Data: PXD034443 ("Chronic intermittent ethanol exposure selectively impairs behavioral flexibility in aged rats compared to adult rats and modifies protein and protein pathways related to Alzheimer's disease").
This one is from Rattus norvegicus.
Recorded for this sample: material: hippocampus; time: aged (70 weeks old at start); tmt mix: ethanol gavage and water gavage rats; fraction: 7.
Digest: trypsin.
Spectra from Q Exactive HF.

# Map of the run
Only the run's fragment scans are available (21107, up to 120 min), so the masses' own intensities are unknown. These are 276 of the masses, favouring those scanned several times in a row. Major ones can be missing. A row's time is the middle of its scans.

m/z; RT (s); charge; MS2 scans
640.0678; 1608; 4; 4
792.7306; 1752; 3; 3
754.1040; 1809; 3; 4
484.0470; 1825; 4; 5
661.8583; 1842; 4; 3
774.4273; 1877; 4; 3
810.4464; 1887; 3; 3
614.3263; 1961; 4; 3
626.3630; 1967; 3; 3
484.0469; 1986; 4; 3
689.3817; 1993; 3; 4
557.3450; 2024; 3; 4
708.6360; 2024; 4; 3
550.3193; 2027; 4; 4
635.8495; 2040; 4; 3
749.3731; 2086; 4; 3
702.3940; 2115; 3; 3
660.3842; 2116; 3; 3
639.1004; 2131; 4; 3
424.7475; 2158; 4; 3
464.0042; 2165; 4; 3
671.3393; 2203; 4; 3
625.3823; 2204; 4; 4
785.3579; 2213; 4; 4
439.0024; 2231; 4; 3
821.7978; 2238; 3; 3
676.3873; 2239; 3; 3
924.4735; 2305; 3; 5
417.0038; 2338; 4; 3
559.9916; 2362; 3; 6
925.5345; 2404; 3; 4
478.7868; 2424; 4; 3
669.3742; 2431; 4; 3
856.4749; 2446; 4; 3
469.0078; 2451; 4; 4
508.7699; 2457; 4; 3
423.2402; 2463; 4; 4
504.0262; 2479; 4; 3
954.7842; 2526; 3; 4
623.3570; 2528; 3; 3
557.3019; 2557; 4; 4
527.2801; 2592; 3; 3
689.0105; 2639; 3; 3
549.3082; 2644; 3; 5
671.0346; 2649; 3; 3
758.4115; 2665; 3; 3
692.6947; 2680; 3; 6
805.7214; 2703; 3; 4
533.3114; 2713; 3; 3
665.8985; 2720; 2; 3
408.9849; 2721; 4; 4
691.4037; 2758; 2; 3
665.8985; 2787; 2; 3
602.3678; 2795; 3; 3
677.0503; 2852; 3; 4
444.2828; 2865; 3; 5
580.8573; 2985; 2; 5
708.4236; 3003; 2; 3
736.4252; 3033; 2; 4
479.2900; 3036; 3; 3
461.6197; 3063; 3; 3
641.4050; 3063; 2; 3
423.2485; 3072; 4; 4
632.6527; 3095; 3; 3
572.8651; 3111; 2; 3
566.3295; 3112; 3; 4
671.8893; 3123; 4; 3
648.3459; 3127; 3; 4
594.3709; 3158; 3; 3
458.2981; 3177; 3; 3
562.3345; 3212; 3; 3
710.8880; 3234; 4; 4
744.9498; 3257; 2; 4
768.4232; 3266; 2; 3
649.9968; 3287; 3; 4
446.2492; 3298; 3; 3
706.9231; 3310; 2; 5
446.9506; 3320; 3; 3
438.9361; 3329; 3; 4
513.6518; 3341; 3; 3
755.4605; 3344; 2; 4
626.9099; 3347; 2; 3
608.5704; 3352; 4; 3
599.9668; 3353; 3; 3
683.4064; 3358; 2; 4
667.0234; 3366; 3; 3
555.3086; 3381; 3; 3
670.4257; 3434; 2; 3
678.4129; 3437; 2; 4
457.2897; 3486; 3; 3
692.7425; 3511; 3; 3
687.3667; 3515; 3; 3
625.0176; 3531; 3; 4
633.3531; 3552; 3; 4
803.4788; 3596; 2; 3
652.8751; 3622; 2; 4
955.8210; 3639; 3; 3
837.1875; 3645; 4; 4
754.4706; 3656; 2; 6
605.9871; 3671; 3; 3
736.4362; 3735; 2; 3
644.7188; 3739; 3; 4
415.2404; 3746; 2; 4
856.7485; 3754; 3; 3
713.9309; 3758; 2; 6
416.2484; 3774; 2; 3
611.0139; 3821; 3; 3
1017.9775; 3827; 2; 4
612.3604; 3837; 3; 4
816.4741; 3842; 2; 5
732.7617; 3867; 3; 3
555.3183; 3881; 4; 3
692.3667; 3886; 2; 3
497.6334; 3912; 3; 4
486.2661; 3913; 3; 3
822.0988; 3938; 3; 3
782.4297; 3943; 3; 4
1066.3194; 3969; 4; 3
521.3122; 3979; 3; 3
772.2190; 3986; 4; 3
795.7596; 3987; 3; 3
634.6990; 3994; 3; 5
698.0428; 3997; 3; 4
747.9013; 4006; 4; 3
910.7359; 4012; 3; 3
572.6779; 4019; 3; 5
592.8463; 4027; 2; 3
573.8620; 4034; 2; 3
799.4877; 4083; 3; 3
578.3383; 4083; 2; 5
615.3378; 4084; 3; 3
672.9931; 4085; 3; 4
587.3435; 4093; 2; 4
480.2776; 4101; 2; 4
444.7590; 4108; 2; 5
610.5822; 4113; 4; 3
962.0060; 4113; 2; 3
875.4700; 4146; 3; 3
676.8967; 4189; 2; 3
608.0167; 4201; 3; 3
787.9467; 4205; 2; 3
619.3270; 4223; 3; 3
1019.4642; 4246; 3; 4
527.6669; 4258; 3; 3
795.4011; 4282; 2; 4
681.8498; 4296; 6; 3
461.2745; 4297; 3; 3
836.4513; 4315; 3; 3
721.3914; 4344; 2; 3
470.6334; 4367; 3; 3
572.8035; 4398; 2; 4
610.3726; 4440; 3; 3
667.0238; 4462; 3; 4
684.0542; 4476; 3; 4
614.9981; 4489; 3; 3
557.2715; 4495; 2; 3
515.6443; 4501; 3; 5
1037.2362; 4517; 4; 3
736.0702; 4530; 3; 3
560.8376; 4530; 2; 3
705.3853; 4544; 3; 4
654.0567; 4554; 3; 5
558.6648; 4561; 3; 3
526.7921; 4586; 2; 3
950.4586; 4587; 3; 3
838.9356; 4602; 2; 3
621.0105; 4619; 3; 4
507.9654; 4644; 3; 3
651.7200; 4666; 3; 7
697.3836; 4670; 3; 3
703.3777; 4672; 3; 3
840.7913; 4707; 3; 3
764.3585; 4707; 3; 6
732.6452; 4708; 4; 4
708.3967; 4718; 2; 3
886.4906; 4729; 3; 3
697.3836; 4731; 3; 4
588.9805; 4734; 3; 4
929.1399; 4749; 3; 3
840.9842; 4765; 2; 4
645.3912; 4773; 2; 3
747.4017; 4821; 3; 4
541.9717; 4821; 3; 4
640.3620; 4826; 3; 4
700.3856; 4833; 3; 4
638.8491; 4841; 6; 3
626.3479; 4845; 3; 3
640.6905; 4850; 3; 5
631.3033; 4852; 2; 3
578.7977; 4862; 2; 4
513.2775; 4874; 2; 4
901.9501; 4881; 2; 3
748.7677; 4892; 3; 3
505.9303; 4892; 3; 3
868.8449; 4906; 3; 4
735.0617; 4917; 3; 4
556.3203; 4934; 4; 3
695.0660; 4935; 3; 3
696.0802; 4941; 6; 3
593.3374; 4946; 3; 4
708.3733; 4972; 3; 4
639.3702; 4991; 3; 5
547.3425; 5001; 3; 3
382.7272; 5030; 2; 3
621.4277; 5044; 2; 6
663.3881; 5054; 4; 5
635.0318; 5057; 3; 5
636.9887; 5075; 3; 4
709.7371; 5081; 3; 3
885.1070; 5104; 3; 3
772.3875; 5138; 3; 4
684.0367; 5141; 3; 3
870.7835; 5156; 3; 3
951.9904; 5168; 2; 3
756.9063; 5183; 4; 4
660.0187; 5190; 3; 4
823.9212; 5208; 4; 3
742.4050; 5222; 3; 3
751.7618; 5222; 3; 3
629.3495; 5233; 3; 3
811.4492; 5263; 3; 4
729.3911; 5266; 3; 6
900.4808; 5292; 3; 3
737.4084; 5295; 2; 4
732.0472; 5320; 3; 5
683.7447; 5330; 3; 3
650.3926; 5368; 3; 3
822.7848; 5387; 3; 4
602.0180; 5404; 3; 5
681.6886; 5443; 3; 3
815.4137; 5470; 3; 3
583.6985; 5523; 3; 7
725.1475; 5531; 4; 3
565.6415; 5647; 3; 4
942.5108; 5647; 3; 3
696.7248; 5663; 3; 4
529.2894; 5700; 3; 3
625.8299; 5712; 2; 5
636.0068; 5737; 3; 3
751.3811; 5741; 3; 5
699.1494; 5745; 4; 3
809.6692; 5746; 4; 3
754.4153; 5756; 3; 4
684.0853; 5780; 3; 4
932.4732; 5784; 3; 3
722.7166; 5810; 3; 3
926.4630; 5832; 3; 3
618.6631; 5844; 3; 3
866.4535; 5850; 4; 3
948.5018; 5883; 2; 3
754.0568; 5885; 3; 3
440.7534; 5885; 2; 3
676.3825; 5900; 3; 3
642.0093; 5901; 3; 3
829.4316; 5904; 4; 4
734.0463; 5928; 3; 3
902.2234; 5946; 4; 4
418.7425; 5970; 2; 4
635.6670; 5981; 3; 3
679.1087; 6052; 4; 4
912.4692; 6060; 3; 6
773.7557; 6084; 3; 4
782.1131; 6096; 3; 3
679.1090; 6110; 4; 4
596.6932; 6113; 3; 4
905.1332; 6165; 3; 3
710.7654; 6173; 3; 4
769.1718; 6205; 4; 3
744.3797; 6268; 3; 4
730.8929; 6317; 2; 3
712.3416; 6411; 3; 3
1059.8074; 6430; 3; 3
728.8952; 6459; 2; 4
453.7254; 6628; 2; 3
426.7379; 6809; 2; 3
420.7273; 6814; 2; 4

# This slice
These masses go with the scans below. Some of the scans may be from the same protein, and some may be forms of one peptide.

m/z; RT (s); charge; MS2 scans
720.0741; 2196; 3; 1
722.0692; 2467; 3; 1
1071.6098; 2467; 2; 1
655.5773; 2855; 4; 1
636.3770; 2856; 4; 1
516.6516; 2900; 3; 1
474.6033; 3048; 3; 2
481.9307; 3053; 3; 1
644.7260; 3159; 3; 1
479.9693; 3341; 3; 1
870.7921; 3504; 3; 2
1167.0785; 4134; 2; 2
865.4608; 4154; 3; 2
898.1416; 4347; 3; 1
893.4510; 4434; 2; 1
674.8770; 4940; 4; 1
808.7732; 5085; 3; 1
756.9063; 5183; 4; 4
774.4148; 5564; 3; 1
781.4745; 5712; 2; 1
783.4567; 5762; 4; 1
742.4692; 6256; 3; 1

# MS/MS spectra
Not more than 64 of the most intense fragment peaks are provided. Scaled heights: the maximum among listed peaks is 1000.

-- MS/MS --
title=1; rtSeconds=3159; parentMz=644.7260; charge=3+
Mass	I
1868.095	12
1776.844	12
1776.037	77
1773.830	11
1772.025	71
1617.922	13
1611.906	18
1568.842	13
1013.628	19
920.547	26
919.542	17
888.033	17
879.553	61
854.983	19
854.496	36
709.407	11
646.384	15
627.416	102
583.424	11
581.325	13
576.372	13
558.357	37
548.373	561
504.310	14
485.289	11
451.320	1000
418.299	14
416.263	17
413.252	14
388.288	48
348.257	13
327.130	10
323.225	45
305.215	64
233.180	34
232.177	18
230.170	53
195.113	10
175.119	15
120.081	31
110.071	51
Proposed peptide: [TMTpro]-FEK[TMTpro]PLEEK[TMTpro] (95%)
From: SERPINE1 mRNA-binding protein 1 (Serbp1, Q6AXS5)
Annotation: 120.081 -> immonium F; 305.215 -> intact tag; 451.320 -> y1; 581.325 -> b2; 709.407 -> y3; 919.542 -> y5; 1013.628 -> b3

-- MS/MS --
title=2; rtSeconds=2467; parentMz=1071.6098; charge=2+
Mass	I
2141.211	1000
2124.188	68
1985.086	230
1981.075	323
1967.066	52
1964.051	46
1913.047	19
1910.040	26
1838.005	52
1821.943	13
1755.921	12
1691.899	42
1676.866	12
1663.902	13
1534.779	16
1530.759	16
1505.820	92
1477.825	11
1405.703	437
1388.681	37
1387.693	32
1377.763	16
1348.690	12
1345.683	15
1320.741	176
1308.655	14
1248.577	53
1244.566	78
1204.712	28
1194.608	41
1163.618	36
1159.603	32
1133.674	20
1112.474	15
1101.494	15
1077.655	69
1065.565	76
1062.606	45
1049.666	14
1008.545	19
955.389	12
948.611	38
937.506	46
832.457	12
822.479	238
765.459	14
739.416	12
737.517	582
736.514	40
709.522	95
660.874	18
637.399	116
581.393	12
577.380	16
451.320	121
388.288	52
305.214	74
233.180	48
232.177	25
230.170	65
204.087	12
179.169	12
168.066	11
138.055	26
Proposed peptide: [TMTpro]-K[TMTpro]PNEGADGQWK[TMTpro] (99%)
From: SERPINE1 mRNA-binding protein 1 (Serbp1, Q6AXS5)
Annotation: 305.214 -> intact tag; 451.320 -> y1; 637.399 -> y2; 660.874 -> b7^2; 709.522 -> a1; 737.517 -> b1; 765.459 -> y3; 822.479 -> y4; 937.506 -> y5; 948.611 -> b3; 1008.545 -> y6; 1049.666 -> a4; 1062.606 -> parent-H2O^2; 1065.565 -> y7; 1077.655 -> b4; 1194.608 -> y8; 1308.655 -> y9; 1320.741 -> b7; 1377.763 -> b8; 1387.693 -> y10-H2O; 1388.681 -> y10-NH3; 1405.703 -> y10; 1477.825 -> a9; 1505.820 -> b9; 1663.902 -> a10; 1691.899 -> b10

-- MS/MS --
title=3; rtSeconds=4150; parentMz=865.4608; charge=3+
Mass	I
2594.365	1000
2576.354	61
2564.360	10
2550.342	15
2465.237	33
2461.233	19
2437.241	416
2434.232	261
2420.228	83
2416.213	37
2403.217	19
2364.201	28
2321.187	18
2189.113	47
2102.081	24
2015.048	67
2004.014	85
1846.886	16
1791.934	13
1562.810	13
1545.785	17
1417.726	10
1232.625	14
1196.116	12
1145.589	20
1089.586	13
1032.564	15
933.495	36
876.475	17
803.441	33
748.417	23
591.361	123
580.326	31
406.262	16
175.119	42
Proposed peptide: [TMTpro]-TSSPAQGVGASVSAMRPDLGFVR (99%)
From: Plasmolipin (Pllp, P47987)
Annotation: 175.119 -> y1; 406.262 -> b1; 580.326 -> b3; 591.361 -> y5; 748.417 -> b5; 803.441 -> y7; 876.475 -> b6; 933.495 -> b7; 1032.564 -> b8; 1089.586 -> b9; 1417.726 -> y13-NH3; 1545.785 -> y15-NH3; 1562.810 -> y15; 1791.934 -> b16; 2004.014 -> b18; 2015.048 -> y20; 2102.081 -> y21; 2189.113 -> y22; 2321.187 -> b21; 2403.217 -> b22-NH3; 2594.365 -> parent

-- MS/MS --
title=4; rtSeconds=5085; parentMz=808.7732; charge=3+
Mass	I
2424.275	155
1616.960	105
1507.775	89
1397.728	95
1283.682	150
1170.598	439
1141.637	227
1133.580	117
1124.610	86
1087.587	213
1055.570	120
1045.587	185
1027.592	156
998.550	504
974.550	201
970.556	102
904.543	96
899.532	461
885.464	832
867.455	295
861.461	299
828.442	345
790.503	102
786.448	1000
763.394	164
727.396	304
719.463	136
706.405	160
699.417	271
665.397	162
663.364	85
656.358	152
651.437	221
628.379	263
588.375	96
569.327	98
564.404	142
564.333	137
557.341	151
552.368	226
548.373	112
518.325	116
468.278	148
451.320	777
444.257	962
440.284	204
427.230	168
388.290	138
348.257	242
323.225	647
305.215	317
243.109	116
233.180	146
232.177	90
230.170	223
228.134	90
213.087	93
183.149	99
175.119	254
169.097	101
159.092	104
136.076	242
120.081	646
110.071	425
Proposed peptide: [TMTpro]-YTSATGIGDLNQLSAAIPATR (99%)
From: Copine-8 (Cpne8, B5DEX3)
Annotation: 136.076 -> immonium Y; 169.097 -> internal-PA; 175.119 -> y1; 228.134 -> internal-LN; 243.109 -> internal-NQ; 305.215 -> intact tag; 427.230 -> y4-NH3; 440.284 -> a1; 444.257 -> y4; 468.278 -> b1; 557.341 -> y5; 569.327 -> b2; 628.379 -> y6; 656.358 -> b3; 699.417 -> y7; 727.396 -> b4; 786.448 -> y8; 828.442 -> b5; 867.455 -> b6-H2O; 885.464 -> b6; 899.532 -> y9; 970.556 -> a7; 998.550 -> b7; 1027.592 -> y10; 1055.570 -> b8; 1124.610 -> y11-NH3; 1141.637 -> y11; 1170.598 -> b9; 1283.682 -> b10; 1397.728 -> b11; 1507.775 -> b12-H2O

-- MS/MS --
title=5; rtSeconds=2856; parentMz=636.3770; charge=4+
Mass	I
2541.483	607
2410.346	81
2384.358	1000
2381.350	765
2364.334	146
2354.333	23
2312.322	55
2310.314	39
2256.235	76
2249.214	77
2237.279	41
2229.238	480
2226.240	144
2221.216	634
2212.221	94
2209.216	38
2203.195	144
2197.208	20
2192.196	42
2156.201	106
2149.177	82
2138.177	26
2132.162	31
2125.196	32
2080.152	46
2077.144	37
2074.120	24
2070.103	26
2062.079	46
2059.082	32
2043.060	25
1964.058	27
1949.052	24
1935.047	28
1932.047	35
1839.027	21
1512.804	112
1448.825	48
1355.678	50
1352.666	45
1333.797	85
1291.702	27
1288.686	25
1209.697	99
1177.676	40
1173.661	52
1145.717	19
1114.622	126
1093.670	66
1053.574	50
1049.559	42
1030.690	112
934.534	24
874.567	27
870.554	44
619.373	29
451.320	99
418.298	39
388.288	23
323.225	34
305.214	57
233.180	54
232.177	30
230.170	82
Proposed peptide: [TMTpro]-LEK[TMTpro]DDSTDFK[TMTpro]K[TMTpro] (90%)
From: Protein phosphatase 1 regulatory subunit 12A (Ppp1r12a, Q10728)
Annotation: 305.214 -> intact tag; 418.298 -> b1; 451.320 -> y1; 1030.690 -> y3; 1145.717 -> y4; 1209.697 -> b5; 1333.797 -> y6; 1448.825 -> y7; 1512.804 -> b8; 2125.196 -> y10

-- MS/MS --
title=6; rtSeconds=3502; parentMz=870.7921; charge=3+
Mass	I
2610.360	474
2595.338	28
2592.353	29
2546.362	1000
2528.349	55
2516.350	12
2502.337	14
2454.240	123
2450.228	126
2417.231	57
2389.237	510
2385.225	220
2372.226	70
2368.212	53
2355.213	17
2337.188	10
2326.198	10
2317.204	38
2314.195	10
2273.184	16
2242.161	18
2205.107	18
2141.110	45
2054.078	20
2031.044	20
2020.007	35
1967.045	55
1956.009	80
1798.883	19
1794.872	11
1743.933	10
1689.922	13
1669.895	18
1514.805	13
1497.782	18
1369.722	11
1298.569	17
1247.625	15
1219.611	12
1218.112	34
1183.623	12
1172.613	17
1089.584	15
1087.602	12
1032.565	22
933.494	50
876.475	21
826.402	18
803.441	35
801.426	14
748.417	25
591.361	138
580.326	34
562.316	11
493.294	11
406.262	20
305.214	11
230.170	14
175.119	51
Against scan 3, the neutral mass is about 15.99 Da heavier. The peaks in common include that scan's b5, b6, b7, b8, b9, y1, y5 and y7. Moved by the same mass: scan 3's b18 to 2020.007, b21 to 2337.188, y20 to 2031.044, y22 to 2205.107.
Proposed peptide: [TMTpro]-TSSPAQGVGASVSAM[Oxidation]RPDLGFVR (90%)
From: Plasmolipin (Pllp, P47987)
Annotation: 175.119 -> y1; 305.214 -> intact tag; 406.262 -> b1; 493.294 -> b2; 562.316 -> b3-H2O; 580.326 -> b3; 591.361 -> y5; 748.417 -> b5; 803.441 -> y7; 876.475 -> b6; 933.494 -> b7; 1032.565 -> b8; 1089.584 -> b9; 1247.625 -> y11-NH3; 1514.805 -> y15-CH4SO; 1743.933 -> b16-CH4SO; 1956.009 -> b18-CH4SO; 1967.045 -> y20-CH4SO; 2020.007 -> b18; 2031.044 -> y20; 2054.078 -> y21-CH4SO; 2141.110 -> y22-CH4SO; 2205.107 -> y22; 2273.184 -> b21-CH4SO; 2337.188 -> b21; 2610.360 -> parent

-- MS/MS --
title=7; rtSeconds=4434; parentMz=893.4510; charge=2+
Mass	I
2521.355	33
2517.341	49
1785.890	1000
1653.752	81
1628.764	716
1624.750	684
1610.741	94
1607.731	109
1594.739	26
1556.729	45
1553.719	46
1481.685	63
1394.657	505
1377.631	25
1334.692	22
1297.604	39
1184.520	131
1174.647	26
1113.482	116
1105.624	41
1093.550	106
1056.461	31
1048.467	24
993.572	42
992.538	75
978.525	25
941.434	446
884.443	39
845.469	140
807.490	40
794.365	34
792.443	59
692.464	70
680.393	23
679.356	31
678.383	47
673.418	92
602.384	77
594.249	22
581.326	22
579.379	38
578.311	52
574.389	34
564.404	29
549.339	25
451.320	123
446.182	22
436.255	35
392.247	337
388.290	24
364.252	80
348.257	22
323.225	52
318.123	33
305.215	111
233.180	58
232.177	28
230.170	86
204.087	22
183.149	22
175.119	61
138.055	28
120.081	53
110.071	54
Proposed peptide: [TMTpro]-SPLAGDFISMQC[Carbamidomethyl]R (99%)
From: Actin-like protein 6B (Actl6b, P86173)
Annotation: 120.081 -> immonium F; 175.119 -> y1; 305.215 -> intact tag; 318.123 -> y2-NH3; 364.252 -> a1; 392.247 -> b1; 446.182 -> y3-NH3; 574.389 -> a3; 594.249 -> y4; 602.384 -> b3; 673.418 -> b4; 794.365 -> y6; 845.469 -> b6; 884.443 -> parent-H2O^2; 941.434 -> y7; 992.538 -> b7; 1056.461 -> y8; 1105.624 -> b8; 1113.482 -> y9; 1174.647 -> b9-H2O; 1184.520 -> y10; 1297.604 -> y11; 1377.631 -> y12-NH3; 1394.657 -> y12; 1785.890 -> parent

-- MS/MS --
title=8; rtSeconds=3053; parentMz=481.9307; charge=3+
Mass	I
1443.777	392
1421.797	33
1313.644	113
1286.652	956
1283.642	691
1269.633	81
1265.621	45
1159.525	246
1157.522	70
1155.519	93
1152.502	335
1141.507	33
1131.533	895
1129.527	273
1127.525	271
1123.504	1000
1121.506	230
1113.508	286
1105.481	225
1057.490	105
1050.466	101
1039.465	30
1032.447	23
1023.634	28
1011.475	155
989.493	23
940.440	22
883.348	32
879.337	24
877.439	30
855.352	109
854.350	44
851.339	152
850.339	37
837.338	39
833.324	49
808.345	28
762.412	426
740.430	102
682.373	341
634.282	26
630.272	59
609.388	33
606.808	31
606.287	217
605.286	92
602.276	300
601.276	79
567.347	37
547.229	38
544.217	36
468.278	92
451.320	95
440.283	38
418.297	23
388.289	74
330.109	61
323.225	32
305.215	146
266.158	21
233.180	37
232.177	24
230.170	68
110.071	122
Proposed peptide: [TMTpro]-YVDMSAK[TMTpro] with a sodium ion in place of a proton (+21.982 Da); the site is not settled (40%)
From: ATP synthase peripheral stalk subunit OSCP, mitochondrial (Atp5po, Q06647), if the peptide is right
Annotation: 305.215 -> intact tag; 440.283 -> a1; 451.320 -> y1; 468.278 -> b1; 567.347 -> b2; 609.388 -> y3; 740.430 -> y4; 877.439 -> y5; 1443.777 -> parent

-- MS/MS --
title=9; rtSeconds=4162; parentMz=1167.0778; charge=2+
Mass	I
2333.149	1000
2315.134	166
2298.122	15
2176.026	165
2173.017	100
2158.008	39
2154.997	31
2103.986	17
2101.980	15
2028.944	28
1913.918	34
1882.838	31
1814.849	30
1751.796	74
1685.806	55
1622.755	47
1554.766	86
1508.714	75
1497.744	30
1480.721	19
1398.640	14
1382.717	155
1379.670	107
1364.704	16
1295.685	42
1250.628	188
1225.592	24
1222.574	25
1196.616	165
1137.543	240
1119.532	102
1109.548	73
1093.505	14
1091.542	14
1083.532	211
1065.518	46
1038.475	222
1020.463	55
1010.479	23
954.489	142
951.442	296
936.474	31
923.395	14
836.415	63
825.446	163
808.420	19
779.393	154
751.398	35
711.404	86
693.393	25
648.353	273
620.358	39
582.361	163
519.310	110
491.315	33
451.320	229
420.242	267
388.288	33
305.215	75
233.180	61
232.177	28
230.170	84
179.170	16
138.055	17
Proposed peptide: [TMTpro]-DVEMGN[Deamidated]SVIEENEMK[TMTpro] (99%)
From: Excitatory amino acid transporter 1 (Slc1a3, P24942)
Annotation: 305.215 -> intact tag; 420.242 -> b1; 451.320 -> y1; 491.315 -> a2; 519.310 -> b2; 582.361 -> y2; 620.358 -> a3; 648.353 -> b3; 693.393 -> y3-H2O; 711.404 -> y3; 751.398 -> a4; 779.393 -> b4; 808.420 -> y4-NH3; 825.446 -> y4; 836.415 -> b5; 936.474 -> y5-H2O; 951.442 -> b6; 954.489 -> y5; 1010.479 -> a7; 1020.463 -> b7-H2O; 1038.475 -> b7; 1065.518 -> y6-H2O; 1083.532 -> y6; 1109.548 -> a8; 1119.532 -> b8-H2O; 1137.543 -> b8; 1196.616 -> y7; 1250.628 -> b9; 1295.685 -> y8; 1364.704 -> y9-H2O; 1379.670 -> b10; 1382.717 -> y9; 1480.721 -> y10-NH3; 1497.744 -> y10; 1508.714 -> b11; 1554.766 -> y11; 1622.755 -> b12; 1685.806 -> y12; 1751.796 -> b13; 1814.849 -> y13; 1882.838 -> b14; 1913.918 -> y14; 2333.149 -> parent

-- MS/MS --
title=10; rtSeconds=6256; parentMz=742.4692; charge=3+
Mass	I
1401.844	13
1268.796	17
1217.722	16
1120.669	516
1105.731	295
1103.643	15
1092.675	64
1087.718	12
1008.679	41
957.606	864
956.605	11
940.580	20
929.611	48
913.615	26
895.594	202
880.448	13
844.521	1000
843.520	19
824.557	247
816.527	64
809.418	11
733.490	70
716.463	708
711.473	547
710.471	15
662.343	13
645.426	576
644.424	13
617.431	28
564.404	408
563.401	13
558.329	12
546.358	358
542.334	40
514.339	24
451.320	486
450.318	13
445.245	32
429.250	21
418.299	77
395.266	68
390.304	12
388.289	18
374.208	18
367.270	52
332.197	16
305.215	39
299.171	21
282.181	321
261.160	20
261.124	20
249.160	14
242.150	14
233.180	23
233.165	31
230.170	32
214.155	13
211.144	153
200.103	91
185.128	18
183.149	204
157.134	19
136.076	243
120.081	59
Proposed peptide: [TMTpro]-LQVAQLYPIAIFIK[TMTpro] (99%)
From: Disks large homolog 2 (Dlg2, Q63622)
Annotation: 120.081 -> immonium F; 136.076 -> immonium Y; 157.134 -> internal-IA-CO; 183.149 -> internal-PI-CO; 185.128 -> internal-IA; 200.103 -> internal-AQ; 211.144 -> internal-PI; 214.155 -> internal-QL-CO; 233.165 -> internal-IF-CO; 242.150 -> internal-QL; 261.124 -> internal-YP; 261.160 -> internal-IF; 282.181 -> internal-PIA; 299.171 -> internal-QVA; 305.215 -> intact tag; 332.197 -> internal-AIF; 374.208 -> internal-LYP; 390.304 -> a1; 395.266 -> internal-PIAI; 418.299 -> b1; 445.245 -> internal-YPIA; 451.320 -> y1; 542.334 -> internal-PIAIF; 546.358 -> b2; 564.404 -> y2; 617.431 -> a3; 645.426 -> b3; 711.473 -> y3; 716.463 -> b4; 816.527 -> a5; 824.557 -> y4; 844.521 -> b5; 895.594 -> y5; 929.611 -> a6; 940.580 -> b6-NH3; 957.606 -> b6; 1008.679 -> y6; 1092.675 -> a7; 1103.643 -> b7-NH3; 1105.731 -> y7; 1120.669 -> b7; 1217.722 -> b8; 1268.796 -> y8; 1401.844 -> b10

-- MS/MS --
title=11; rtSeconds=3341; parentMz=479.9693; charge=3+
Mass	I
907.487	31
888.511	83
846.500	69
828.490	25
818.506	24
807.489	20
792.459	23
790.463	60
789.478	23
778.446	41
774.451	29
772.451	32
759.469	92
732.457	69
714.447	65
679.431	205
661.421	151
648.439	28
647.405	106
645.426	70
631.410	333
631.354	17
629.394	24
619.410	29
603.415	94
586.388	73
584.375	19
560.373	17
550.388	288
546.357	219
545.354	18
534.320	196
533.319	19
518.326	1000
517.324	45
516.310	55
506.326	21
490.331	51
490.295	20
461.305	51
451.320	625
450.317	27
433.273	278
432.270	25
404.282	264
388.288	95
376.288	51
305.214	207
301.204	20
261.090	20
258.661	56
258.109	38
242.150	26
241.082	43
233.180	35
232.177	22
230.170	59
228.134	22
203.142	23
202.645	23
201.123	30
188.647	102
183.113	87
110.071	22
Proposed peptide: [TMTpro]-VNLQEVK[TMTpro] (99%)
From: WD repeat domain 11 (Wdr11, A0A8I6ACB1)
Annotation: 228.134 -> internal-NL; 242.150 -> internal-LQ; 258.109 -> internal-QE; 305.214 -> intact tag; 376.288 -> a1; 404.282 -> b1; 451.320 -> y1; 490.331 -> a2; 518.326 -> b2; 550.388 -> y2; 603.415 -> a3; 631.410 -> b3; 661.421 -> y3-H2O; 679.431 -> y3; 759.469 -> b4; 789.478 -> y4-H2O; 790.463 -> y4-NH3; 807.489 -> y4; 888.511 -> b5

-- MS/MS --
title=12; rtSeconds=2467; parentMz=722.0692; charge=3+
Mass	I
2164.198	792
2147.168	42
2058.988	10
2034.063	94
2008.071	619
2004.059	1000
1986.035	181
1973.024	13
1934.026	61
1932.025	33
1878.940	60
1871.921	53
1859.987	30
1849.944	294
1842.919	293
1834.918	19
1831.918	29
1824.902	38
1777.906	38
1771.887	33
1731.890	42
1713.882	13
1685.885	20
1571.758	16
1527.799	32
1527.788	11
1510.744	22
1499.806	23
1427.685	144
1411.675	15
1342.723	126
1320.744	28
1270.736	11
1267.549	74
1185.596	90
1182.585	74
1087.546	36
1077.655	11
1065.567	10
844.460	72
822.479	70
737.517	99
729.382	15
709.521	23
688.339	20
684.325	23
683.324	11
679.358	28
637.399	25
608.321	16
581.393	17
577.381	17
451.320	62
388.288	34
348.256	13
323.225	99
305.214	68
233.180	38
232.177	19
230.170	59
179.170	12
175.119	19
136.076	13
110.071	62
Proposed peptide: [TMTpro]-K[TMTpro]PNEGADGQWK[TMTpro] plus a sodium ion in place of a proton (+21.982 Da), site not determined (40%)
From: SERPINE1 mRNA-binding protein 1 (Serbp1, Q6AXS5), if the peptide is right
Annotation: 305.214 -> intact tag; 451.320 -> y1; 637.399 -> y2; 709.521 -> a1; 737.517 -> b1; 822.479 -> y4; 1077.655 -> b4; 1087.546 -> y7; 1342.723 -> b7; 1427.685 -> y10; 1499.806 -> a9; 1527.799 -> b9; 1685.885 -> a10; 1713.882 -> b10; 2164.198 -> parent

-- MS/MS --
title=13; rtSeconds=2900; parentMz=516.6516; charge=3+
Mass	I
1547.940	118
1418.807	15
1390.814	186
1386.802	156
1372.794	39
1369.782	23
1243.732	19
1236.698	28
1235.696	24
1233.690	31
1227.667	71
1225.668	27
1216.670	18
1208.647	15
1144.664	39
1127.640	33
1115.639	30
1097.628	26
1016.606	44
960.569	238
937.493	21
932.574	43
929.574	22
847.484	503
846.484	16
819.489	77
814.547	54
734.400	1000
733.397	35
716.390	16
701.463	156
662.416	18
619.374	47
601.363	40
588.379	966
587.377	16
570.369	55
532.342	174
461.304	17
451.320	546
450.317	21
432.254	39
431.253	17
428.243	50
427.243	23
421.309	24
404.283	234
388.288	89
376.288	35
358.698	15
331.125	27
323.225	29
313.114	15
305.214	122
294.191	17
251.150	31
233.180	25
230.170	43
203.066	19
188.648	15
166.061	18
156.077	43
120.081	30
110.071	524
Proposed peptide: [TMTpro]-VQSDLLHK[TMTpro] (99%)
From: Sodium-coupled neutral amino acid symporter 1 (Slc38a1, Q9JM15)
Annotation: 110.071 -> immonium H; 203.066 -> internal-SD; 251.150 -> internal-LH; 305.214 -> intact tag; 313.114 -> internal-QSD-H2O; 331.125 -> internal-QSD; 376.288 -> a1; 404.283 -> b1; 451.320 -> y1; 532.342 -> b2; 570.369 -> y2-H2O; 588.379 -> y2; 601.363 -> b3-H2O; 619.374 -> b3; 701.463 -> y3; 716.390 -> b4-H2O; 734.400 -> b4; 814.547 -> y4; 819.489 -> a5; 847.484 -> b5; 929.574 -> y5; 932.574 -> a6; 960.569 -> b6; 1016.606 -> y6; 1097.628 -> b7; 1127.640 -> y7-NH3; 1144.664 -> y7; 1547.940 -> parent

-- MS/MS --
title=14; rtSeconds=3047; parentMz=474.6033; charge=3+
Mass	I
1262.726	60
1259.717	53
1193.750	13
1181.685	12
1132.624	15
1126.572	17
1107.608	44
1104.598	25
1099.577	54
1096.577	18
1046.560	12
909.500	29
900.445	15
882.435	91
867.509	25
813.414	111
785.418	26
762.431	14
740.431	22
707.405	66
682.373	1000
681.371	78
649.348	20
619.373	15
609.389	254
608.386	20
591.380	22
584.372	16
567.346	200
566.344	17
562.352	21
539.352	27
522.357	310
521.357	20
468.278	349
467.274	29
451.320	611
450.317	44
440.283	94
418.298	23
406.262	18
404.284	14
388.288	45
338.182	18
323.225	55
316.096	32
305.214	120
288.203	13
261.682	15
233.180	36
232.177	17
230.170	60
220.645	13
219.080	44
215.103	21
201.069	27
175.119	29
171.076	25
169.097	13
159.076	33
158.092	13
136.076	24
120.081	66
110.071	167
Proposed peptide: [TMTpro]-YVDMSAK[TMTpro] (99%)
From: ATP synthase peripheral stalk subunit OSCP, mitochondrial (Atp5po, Q06647)
Annotation: 136.076 -> immonium Y; 159.076 -> internal-SA; 201.069 -> internal-MS-H2O; 215.103 -> internal-VD; 219.080 -> internal-MS; 261.682 -> y2^2; 305.214 -> intact tag; 440.283 -> a1; 451.320 -> y1; 468.278 -> b1; 522.357 -> y2; 539.352 -> a2; 567.346 -> b2; 591.380 -> y3-H2O; 609.389 -> y3; 682.373 -> b3; 740.431 -> y4; 785.418 -> a4; 813.414 -> b4; 882.435 -> b5-H2O; 900.445 -> b5

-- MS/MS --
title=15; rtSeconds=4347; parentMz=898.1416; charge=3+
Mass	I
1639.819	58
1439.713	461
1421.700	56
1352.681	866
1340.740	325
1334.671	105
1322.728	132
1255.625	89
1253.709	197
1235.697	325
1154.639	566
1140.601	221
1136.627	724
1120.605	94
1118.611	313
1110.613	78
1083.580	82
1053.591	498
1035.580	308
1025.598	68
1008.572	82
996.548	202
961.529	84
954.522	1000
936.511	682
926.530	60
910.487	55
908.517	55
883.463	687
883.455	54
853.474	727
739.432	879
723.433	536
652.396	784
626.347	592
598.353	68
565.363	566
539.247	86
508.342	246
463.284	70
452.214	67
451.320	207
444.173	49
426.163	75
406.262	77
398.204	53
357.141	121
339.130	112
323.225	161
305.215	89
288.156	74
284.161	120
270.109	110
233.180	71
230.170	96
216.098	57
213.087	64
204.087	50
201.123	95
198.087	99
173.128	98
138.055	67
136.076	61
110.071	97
Proposed peptide: [TMTpro]-TGYLNTVTVSPDGSLC[Carbamidomethyl]ASGGK[TMTpro] (99%)
From: Small ribosomal subunit protein RACK1 (Rack1, P63245)
Annotation: 136.076 -> immonium Y; 173.128 -> internal-TV-CO; 198.087 -> internal-NT-H2O; 201.123 -> internal-TV; 213.087 -> internal-PD; 216.098 -> internal-NT; 270.109 -> internal-PDG; 284.161 -> internal-VSP; 288.156 -> internal-TVS; 305.215 -> intact tag; 357.141 -> internal-SPDG; 406.262 -> b1; 451.320 -> y1; 463.284 -> b2; 508.342 -> y2; 565.363 -> y3; 598.353 -> a3; 626.347 -> b3; 652.396 -> y4; 723.433 -> y5; 739.432 -> b4; 853.474 -> b5; 883.463 -> y6; 926.530 -> a6; 936.511 -> b6-H2O; 954.522 -> b6; 996.548 -> y7; 1025.598 -> a7; 1035.580 -> b7-H2O; 1053.591 -> b7; 1083.580 -> y8; 1136.627 -> b8-H2O; 1140.601 -> y9; 1154.639 -> b8; 1235.697 -> b9-H2O; 1253.709 -> b9; 1255.625 -> y10; 1322.728 -> b10-H2O; 1334.671 -> y11-H2O; 1340.740 -> b10; 1352.681 -> y11; 1421.700 -> y12-H2O; 1439.713 -> y12; 1639.819 -> y14

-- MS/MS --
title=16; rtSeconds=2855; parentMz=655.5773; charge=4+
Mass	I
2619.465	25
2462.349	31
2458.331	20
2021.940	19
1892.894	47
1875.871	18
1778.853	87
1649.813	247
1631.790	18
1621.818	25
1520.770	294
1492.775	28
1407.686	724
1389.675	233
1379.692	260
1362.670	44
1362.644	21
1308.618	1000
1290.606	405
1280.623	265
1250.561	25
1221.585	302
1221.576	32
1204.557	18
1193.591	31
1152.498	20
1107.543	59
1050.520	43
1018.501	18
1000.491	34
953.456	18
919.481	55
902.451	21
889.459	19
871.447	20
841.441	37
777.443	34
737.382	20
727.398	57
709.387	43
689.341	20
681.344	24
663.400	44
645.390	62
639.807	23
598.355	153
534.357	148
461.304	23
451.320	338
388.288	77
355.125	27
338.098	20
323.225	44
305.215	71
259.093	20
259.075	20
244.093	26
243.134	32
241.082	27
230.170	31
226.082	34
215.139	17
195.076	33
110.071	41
Proposed peptide: [TMTpro]-N[Deamidated]RDVEMGNSVIEENEM[Oxidation]K[TMTpro] (95%)
From: Excitatory amino acid transporter 1 (Slc1a3, P24942)
Annotation: 215.139 -> internal-IE-CO; 226.082 -> internal-EN-H2O; 241.082 -> internal-EE-H2O; 243.134 -> internal-IE; 244.093 -> internal-EN; 259.093 -> internal-EE; 305.215 -> intact tag; 451.320 -> y1; 534.357 -> y2-CH4SO; 598.355 -> y2; 663.400 -> y3-CH4SO; 709.387 -> y3-H2O; 727.398 -> y3; 777.443 -> y4-CH4SO; 841.441 -> y4; 902.451 -> b5-NH3; 919.481 -> b5; 953.456 -> y5-NH3; 1050.520 -> b6; 1107.543 -> b7; 1193.591 -> a8; 1204.557 -> b8-NH3; 1221.585 -> b8; 1280.623 -> a9; 1290.606 -> b9-H2O; 1308.618 -> b9; 1379.692 -> a10; 1389.675 -> b10-H2O; 1407.686 -> b10; 1492.775 -> a11; 1520.770 -> b11; 1621.818 -> a12; 1631.790 -> b12-H2O; 1649.813 -> b12; 1778.853 -> b13; 1875.871 -> b14-NH3; 1892.894 -> b14; 2021.940 -> b15

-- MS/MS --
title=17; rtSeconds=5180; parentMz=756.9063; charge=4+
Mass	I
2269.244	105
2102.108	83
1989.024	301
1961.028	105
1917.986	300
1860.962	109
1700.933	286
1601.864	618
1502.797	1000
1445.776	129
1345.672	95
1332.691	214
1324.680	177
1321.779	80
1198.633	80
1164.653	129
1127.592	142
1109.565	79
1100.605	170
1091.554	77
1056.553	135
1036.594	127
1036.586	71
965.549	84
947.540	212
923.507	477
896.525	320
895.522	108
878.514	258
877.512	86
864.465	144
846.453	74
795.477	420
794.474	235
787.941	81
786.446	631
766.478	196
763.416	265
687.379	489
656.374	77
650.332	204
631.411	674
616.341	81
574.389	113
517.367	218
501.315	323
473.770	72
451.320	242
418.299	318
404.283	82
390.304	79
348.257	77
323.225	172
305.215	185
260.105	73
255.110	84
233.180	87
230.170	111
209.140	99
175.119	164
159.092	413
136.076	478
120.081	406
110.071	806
Proposed peptide: [TMTpro]-VQAERPDTMLGVVC[Carbamidomethyl]GALHVADVNLR (99%)
From: Acetyl-CoA carboxylase 1 (Acaca, P11497)
Annotation: 110.071 -> immonium H; 175.119 -> y1; 260.105 -> internal-VC[Carbamidomethyl]; 305.215 -> intact tag; 404.283 -> b1; 501.315 -> y4; 616.341 -> y5; 687.379 -> y6; 786.446 -> y7; 923.507 -> y8; 1036.586 -> y9; 1100.605 -> b7; 1164.653 -> y11; 1324.680 -> y12; 1332.691 -> b9; 1445.776 -> b10; 1502.797 -> b11; 1601.864 -> b12; 1700.933 -> b13; 1860.962 -> b14; 1917.986 -> b15; 1961.028 -> a16; 1989.024 -> b16; 2102.108 -> b17

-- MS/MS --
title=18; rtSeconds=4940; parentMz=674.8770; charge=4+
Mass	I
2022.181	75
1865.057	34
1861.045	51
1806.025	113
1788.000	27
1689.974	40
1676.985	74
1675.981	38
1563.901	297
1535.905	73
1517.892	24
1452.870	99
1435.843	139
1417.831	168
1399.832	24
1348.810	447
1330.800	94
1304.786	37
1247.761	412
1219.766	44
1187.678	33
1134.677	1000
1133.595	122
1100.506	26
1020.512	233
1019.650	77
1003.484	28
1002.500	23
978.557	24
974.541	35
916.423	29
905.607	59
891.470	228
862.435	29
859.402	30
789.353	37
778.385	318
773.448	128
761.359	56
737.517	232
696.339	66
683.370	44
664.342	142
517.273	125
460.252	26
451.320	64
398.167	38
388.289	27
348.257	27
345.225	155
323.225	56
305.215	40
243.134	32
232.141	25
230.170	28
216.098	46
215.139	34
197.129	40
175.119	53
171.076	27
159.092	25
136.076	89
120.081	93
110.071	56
Proposed peptide: [TMTpro]-K[TMTpro]PANDITSQLEINFGDLGR (99%)
From: SERPINE1 mRNA-binding protein 1 (Serbp1, Q6AXS5)
Annotation: 120.081 -> immonium F; 175.119 -> y1; 197.129 -> internal-IT-H2O; 215.139 -> internal-IT; 216.098 -> internal-SQ; 232.141 -> y2; 243.134 -> internal-LE; 305.215 -> intact tag; 345.225 -> y3; 398.167 -> internal-PAND; 460.252 -> y4; 517.273 -> y5; 664.342 -> y6; 737.517 -> b1; 761.359 -> y7-NH3; 773.448 -> b9-H2O^2; 778.385 -> y7; 891.470 -> y8; 905.607 -> b3; 1002.500 -> y9-H2O; 1003.484 -> y9-NH3; 1019.650 -> b4; 1020.512 -> y9; 1133.595 -> y10; 1134.677 -> b5; 1219.766 -> a6; 1247.761 -> b6; 1330.800 -> b7-H2O; 1348.810 -> b7; 1417.831 -> b8-H2O; 1435.843 -> b8; 1535.905 -> a9; 1563.901 -> b9; 1676.985 -> b10; 1788.000 -> b11-H2O; 1806.025 -> b11

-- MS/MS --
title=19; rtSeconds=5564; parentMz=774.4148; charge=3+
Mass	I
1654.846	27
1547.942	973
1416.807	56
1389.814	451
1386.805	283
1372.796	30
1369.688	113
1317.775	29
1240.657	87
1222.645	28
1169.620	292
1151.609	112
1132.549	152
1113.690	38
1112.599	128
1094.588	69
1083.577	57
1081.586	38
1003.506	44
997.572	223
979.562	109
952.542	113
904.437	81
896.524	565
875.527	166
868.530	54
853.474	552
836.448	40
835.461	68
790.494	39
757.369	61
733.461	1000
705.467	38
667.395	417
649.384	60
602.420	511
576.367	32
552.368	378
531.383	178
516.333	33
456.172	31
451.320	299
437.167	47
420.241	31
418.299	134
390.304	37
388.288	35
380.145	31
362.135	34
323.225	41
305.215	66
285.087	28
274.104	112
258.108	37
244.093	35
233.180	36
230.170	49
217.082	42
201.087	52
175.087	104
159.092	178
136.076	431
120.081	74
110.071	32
Proposed peptide: [TMTpro]-LIAMYTDGAEVWDTK[TMTpro] (99%)
From: WD repeat domain 11 (Wdr11, A0A8I6ACB1)
Annotation: 136.076 -> immonium Y; 159.092 -> immonium W; 201.087 -> internal-AE; 217.082 -> internal-TD; 244.093 -> internal-DGA; 258.108 -> internal-GAE; 274.104 -> internal-TDG; 305.215 -> intact tag; 362.135 -> internal-YTD-H2O; 380.145 -> internal-YTD; 390.304 -> a1; 418.299 -> b1; 437.167 -> internal-YTDG; 451.320 -> y1; 531.383 -> b2; 552.368 -> y2; 602.420 -> b3; 649.384 -> y3-H2O; 667.395 -> y3; 705.467 -> a4; 733.461 -> b4; 835.461 -> y4-H2O; 836.448 -> y4-NH3; 853.474 -> y4; 868.530 -> a5; 896.524 -> b5; 952.542 -> y5; 979.562 -> b6-H2O; 997.572 -> b6; 1081.586 -> y6; 1094.588 -> b7-H2O; 1112.599 -> b7; 1151.609 -> b8-H2O; 1169.620 -> b8; 1222.645 -> b9-H2O; 1240.657 -> b9; 1369.688 -> b10; 1654.846 -> b12

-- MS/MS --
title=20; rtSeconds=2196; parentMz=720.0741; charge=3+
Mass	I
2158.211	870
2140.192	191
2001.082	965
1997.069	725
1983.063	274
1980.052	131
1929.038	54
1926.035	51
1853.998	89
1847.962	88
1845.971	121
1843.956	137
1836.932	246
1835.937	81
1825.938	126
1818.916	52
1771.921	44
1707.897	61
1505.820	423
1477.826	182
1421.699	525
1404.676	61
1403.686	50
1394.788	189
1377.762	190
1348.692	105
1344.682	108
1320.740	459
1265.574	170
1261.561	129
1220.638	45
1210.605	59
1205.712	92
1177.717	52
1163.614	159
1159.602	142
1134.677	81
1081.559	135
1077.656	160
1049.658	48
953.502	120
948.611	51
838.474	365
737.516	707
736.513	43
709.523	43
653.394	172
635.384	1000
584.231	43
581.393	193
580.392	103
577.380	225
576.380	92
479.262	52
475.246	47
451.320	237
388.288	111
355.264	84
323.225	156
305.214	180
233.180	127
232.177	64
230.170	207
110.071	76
Compared with scan 2, this peptide measures about 16.00 Da heavier. Shared peaks include that scan's b1, b3, b4, b7, b8, b9 and y1. Shifted by that mass: scan 2's b10 to 1707.897, y2 to 653.394, y4 to 838.474, y5 to 953.502, y7 to 1081.559.
Proposed peptide: [TMTpro]-K[TMTpro]PNEGADGQW[Oxidation]K[TMTpro] (90%)
From: SERPINE1 mRNA-binding protein 1 (Serbp1, Q6AXS5)
Annotation: 305.214 -> intact tag; 451.320 -> y1; 584.231 -> internal-PNEGAD; 635.384 -> y2-H2O; 653.394 -> y2; 709.523 -> a1; 737.516 -> b1; 838.474 -> y4; 948.611 -> b3; 953.502 -> y5; 1049.658 -> a4; 1077.656 -> b4; 1081.559 -> y7; 1134.677 -> b5; 1177.717 -> a6; 1205.712 -> b6; 1210.605 -> y8; 1320.740 -> b7; 1377.762 -> b8; 1403.686 -> y10-H2O; 1404.676 -> y10-NH3; 1421.699 -> y10; 1477.826 -> a9; 1505.820 -> b9; 1707.897 -> b10; 2158.211 -> parent

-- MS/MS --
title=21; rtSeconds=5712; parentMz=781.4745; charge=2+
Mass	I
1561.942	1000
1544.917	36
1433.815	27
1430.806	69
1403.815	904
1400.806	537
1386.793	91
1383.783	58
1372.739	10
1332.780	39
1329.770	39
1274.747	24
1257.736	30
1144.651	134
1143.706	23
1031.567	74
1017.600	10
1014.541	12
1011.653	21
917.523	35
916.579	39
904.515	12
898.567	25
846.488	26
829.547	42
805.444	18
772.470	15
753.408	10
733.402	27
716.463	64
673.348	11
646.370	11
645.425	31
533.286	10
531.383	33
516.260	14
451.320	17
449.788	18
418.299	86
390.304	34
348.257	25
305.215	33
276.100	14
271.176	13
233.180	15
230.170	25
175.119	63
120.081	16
Proposed peptide: [TMTpro]-LLNALSLNMIR (99%)
From: 3-hydroxyisobutyryl-CoA hydrolase, mitochondrial (Hibch, Q5XIE6)
Annotation: 175.119 -> y1; 271.176 -> y2-NH3; 305.215 -> intact tag; 390.304 -> a1; 418.299 -> b1; 516.260 -> y4-NH3; 531.383 -> b2; 533.286 -> y4; 645.425 -> b3; 646.370 -> y5; 716.463 -> b4; 733.402 -> y6; 772.470 -> parent-H2O^2; 829.547 -> b5; 846.488 -> y7; 898.567 -> b6-H2O; 916.579 -> b6; 917.523 -> y8; 1011.653 -> b7-H2O; 1014.541 -> y9-NH3; 1031.567 -> y9; 1143.706 -> b8; 1144.651 -> y10; 1274.747 -> b9; 1561.942 -> parent

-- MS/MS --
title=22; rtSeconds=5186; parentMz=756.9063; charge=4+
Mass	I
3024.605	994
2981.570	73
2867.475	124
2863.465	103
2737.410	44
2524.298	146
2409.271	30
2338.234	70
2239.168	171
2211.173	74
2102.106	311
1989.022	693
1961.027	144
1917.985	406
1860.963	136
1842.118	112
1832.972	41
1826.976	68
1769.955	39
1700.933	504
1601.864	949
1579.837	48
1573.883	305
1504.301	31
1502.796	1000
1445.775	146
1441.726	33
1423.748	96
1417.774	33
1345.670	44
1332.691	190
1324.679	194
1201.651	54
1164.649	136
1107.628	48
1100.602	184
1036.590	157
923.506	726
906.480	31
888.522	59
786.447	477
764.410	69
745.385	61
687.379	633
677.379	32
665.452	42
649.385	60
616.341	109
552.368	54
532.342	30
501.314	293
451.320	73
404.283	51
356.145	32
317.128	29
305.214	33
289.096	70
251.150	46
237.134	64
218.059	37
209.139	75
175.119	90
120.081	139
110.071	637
The same precursor as scan 17 and at about the same time. The peaks in common include scan 17's y4, y5, y6, y7, y8, y9, y11 and y12.
Proposed peptide: [TMTpro]-VQAERPDTMLGVVC[Carbamidomethyl]GALHVADVNLR (99%)
From: Acetyl-CoA carboxylase 1 (Acaca, P11497)
Annotation: 110.071 -> immonium H; 175.119 -> y1; 209.139 -> internal-HV-CO; 218.059 -> internal-C[Carbamidomethyl]G; 237.134 -> internal-HV; 251.150 -> internal-LH; 289.096 -> internal-C[Carbamidomethyl]GA; 305.214 -> intact tag; 317.128 -> internal-VC[Carbamidomethyl]G; 404.283 -> b1; 501.314 -> y4; 532.342 -> b2; 616.341 -> y5; 687.379 -> y6; 786.447 -> y7; 888.522 -> b5; 906.480 -> y8-NH3; 923.506 -> y8; 1036.590 -> y9; 1100.602 -> b7; 1107.628 -> y10; 1164.649 -> y11; 1201.651 -> b8; 1324.679 -> y12; 1332.691 -> b9; 1417.774 -> a10; 1423.748 -> y13; 1445.775 -> b10; 1502.796 -> b11; 1579.837 -> y15; 1601.864 -> b12; 1700.933 -> b13; 1832.972 -> a14; 1860.963 -> b14; 1917.985 -> b15; 1961.027 -> a16; 1989.022 -> b16; 2102.106 -> b17; 2211.173 -> a18; 2239.168 -> b18; 2338.234 -> b19; 2409.271 -> b20; 2524.298 -> b21; 2737.410 -> b23; 3024.605 -> parent

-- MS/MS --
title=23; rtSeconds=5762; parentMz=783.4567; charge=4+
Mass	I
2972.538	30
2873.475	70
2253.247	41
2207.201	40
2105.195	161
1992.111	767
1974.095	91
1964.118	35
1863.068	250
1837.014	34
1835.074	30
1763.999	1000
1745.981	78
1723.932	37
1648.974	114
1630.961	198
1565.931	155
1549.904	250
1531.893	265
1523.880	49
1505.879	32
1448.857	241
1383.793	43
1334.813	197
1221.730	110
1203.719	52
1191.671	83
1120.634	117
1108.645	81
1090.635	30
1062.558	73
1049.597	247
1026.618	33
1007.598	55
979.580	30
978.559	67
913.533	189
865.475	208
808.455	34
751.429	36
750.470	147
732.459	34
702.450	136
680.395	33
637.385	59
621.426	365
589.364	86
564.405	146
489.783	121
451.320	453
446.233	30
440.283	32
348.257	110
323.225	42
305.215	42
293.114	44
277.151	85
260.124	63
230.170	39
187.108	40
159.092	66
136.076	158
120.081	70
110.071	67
Proposed peptide: [TMTpro]-GQVLPAHTLLNTVDVELIYEGIK[TMTpro] (99%)
From: Acetyl-CoA carboxylase 1 (Acaca, P11497)
Annotation: 110.071 -> immonium H; 136.076 -> immonium Y; 293.114 -> internal-YE; 305.215 -> intact tag; 451.320 -> y1; 564.405 -> y2; 589.364 -> b3; 621.426 -> y3; 702.450 -> b4; 732.459 -> y4-H2O; 750.470 -> y4; 913.533 -> y5; 1007.598 -> b7; 1026.618 -> y6; 1090.635 -> b8-H2O; 1108.645 -> b8; 1203.719 -> b9-H2O; 1221.730 -> b9; 1334.813 -> b10; 1448.857 -> b11; 1531.893 -> b12-H2O; 1549.904 -> b12; 1630.961 -> b13-H2O; 1648.974 -> b13; 1745.981 -> b14-H2O; 1763.999 -> b14; 1835.074 -> a15; 1863.068 -> b15; 1964.118 -> a16; 1974.095 -> b16-H2O; 1992.111 -> b16; 2105.195 -> b17

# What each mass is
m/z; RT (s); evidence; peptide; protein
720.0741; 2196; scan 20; [TMTpro]-K[TMTpro]PNEGADGQW[Oxidation]K[TMTpro]; Serbp1
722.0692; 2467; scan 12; [TMTpro]-K[TMTpro]PNEGADGQWK[TMTpro], carrying a sodium ion in place of a proton (+21.982 Da) at an undetermined site (only a guess); Serbp1, if the peptide is right
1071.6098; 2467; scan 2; [TMTpro]-K[TMTpro]PNEGADGQWK[TMTpro]; Serbp1
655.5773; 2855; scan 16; [TMTpro]-N[Deamidated]RDVEMGNSVIEENEM[Oxidation]K[TMTpro]; Slc1a3
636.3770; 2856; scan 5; [TMTpro]-LEK[TMTpro]DDSTDFK[TMTpro]K[TMTpro]; Ppp1r12a
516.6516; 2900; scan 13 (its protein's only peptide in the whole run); [TMTpro]-VQSDLLHK[TMTpro]; Slc38a1 (rests on one peptide)
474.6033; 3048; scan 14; [TMTpro]-YVDMSAK[TMTpro]; Atp5po
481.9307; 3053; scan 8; [TMTpro]-YVDMSAK[TMTpro] and a sodium ion in place of a proton (+21.982 Da), position not fixed by the fragments (only a guess); Atp5po, if the peptide is right
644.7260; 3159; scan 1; [TMTpro]-FEK[TMTpro]PLEEK[TMTpro]; Serbp1
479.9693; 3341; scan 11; [TMTpro]-VNLQEVK[TMTpro]; Wdr11
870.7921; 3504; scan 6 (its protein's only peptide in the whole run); [TMTpro]-TSSPAQGVGASVSAM[Oxidation]RPDLGFVR; Pllp (rests on one peptide)
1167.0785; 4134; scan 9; [TMTpro]-DVEMGN[Deamidated]SVIEENEMK[TMTpro]; Slc1a3
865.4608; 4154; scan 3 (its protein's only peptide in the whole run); [TMTpro]-TSSPAQGVGASVSAMRPDLGFVR; Pllp (rests on one peptide)
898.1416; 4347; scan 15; [TMTpro]-TGYLNTVTVSPDGSLC[Carbamidomethyl]ASGGK[TMTpro]; Rack1
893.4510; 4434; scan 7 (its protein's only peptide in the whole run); [TMTpro]-SPLAGDFISMQC[Carbamidomethyl]R; Actl6b (rests on one peptide)
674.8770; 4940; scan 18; [TMTpro]-K[TMTpro]PANDITSQLEINFGDLGR; Serbp1
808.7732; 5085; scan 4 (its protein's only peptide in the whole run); [TMTpro]-YTSATGIGDLNQLSAAIPATR; Cpne8 (rests on one peptide)
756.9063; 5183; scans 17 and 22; [TMTpro]-VQAERPDTMLGVVC[Carbamidomethyl]GALHVADVNLR; Acaca
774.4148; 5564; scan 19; [TMTpro]-LIAMYTDGAEVWDTK[TMTpro]; Wdr11
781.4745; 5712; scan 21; [TMTpro]-LLNALSLNMIR; Hibch
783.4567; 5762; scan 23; [TMTpro]-GQVLPAHTLLNTVDVELIYEGIK[TMTpro]; Acaca
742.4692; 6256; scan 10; [TMTpro]-LQVAQLYPIAIFIK[TMTpro]; Dlg2

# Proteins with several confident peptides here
- Scans 1, 2, 18 and 20: 3 peptides of SERPINE1 mRNA-binding protein 1 (Serbp1, Q6AXS5). These scans cover residues 138-145, 309-319 and 345-363 of its 407 residues. Scan 12 may belong here too.
- Scans 9 and 16: 2 peptides of Excitatory amino acid transporter 1 (Slc1a3, P24942). These scans cover residues 504-520 of its 543 residues.
- Scans 11 and 19: 2 peptides of WD repeat domain 11 (Wdr11, A0A8I6ACB1). These scans cover residues 766-780 and 984-990 of its 1224 residues.
- Scans 17, 22 and 23: 2 peptides of Acetyl-CoA carboxylase 1 (Acaca, P11497). These scans cover residues 620-644 and 657-679 of its 2345 residues.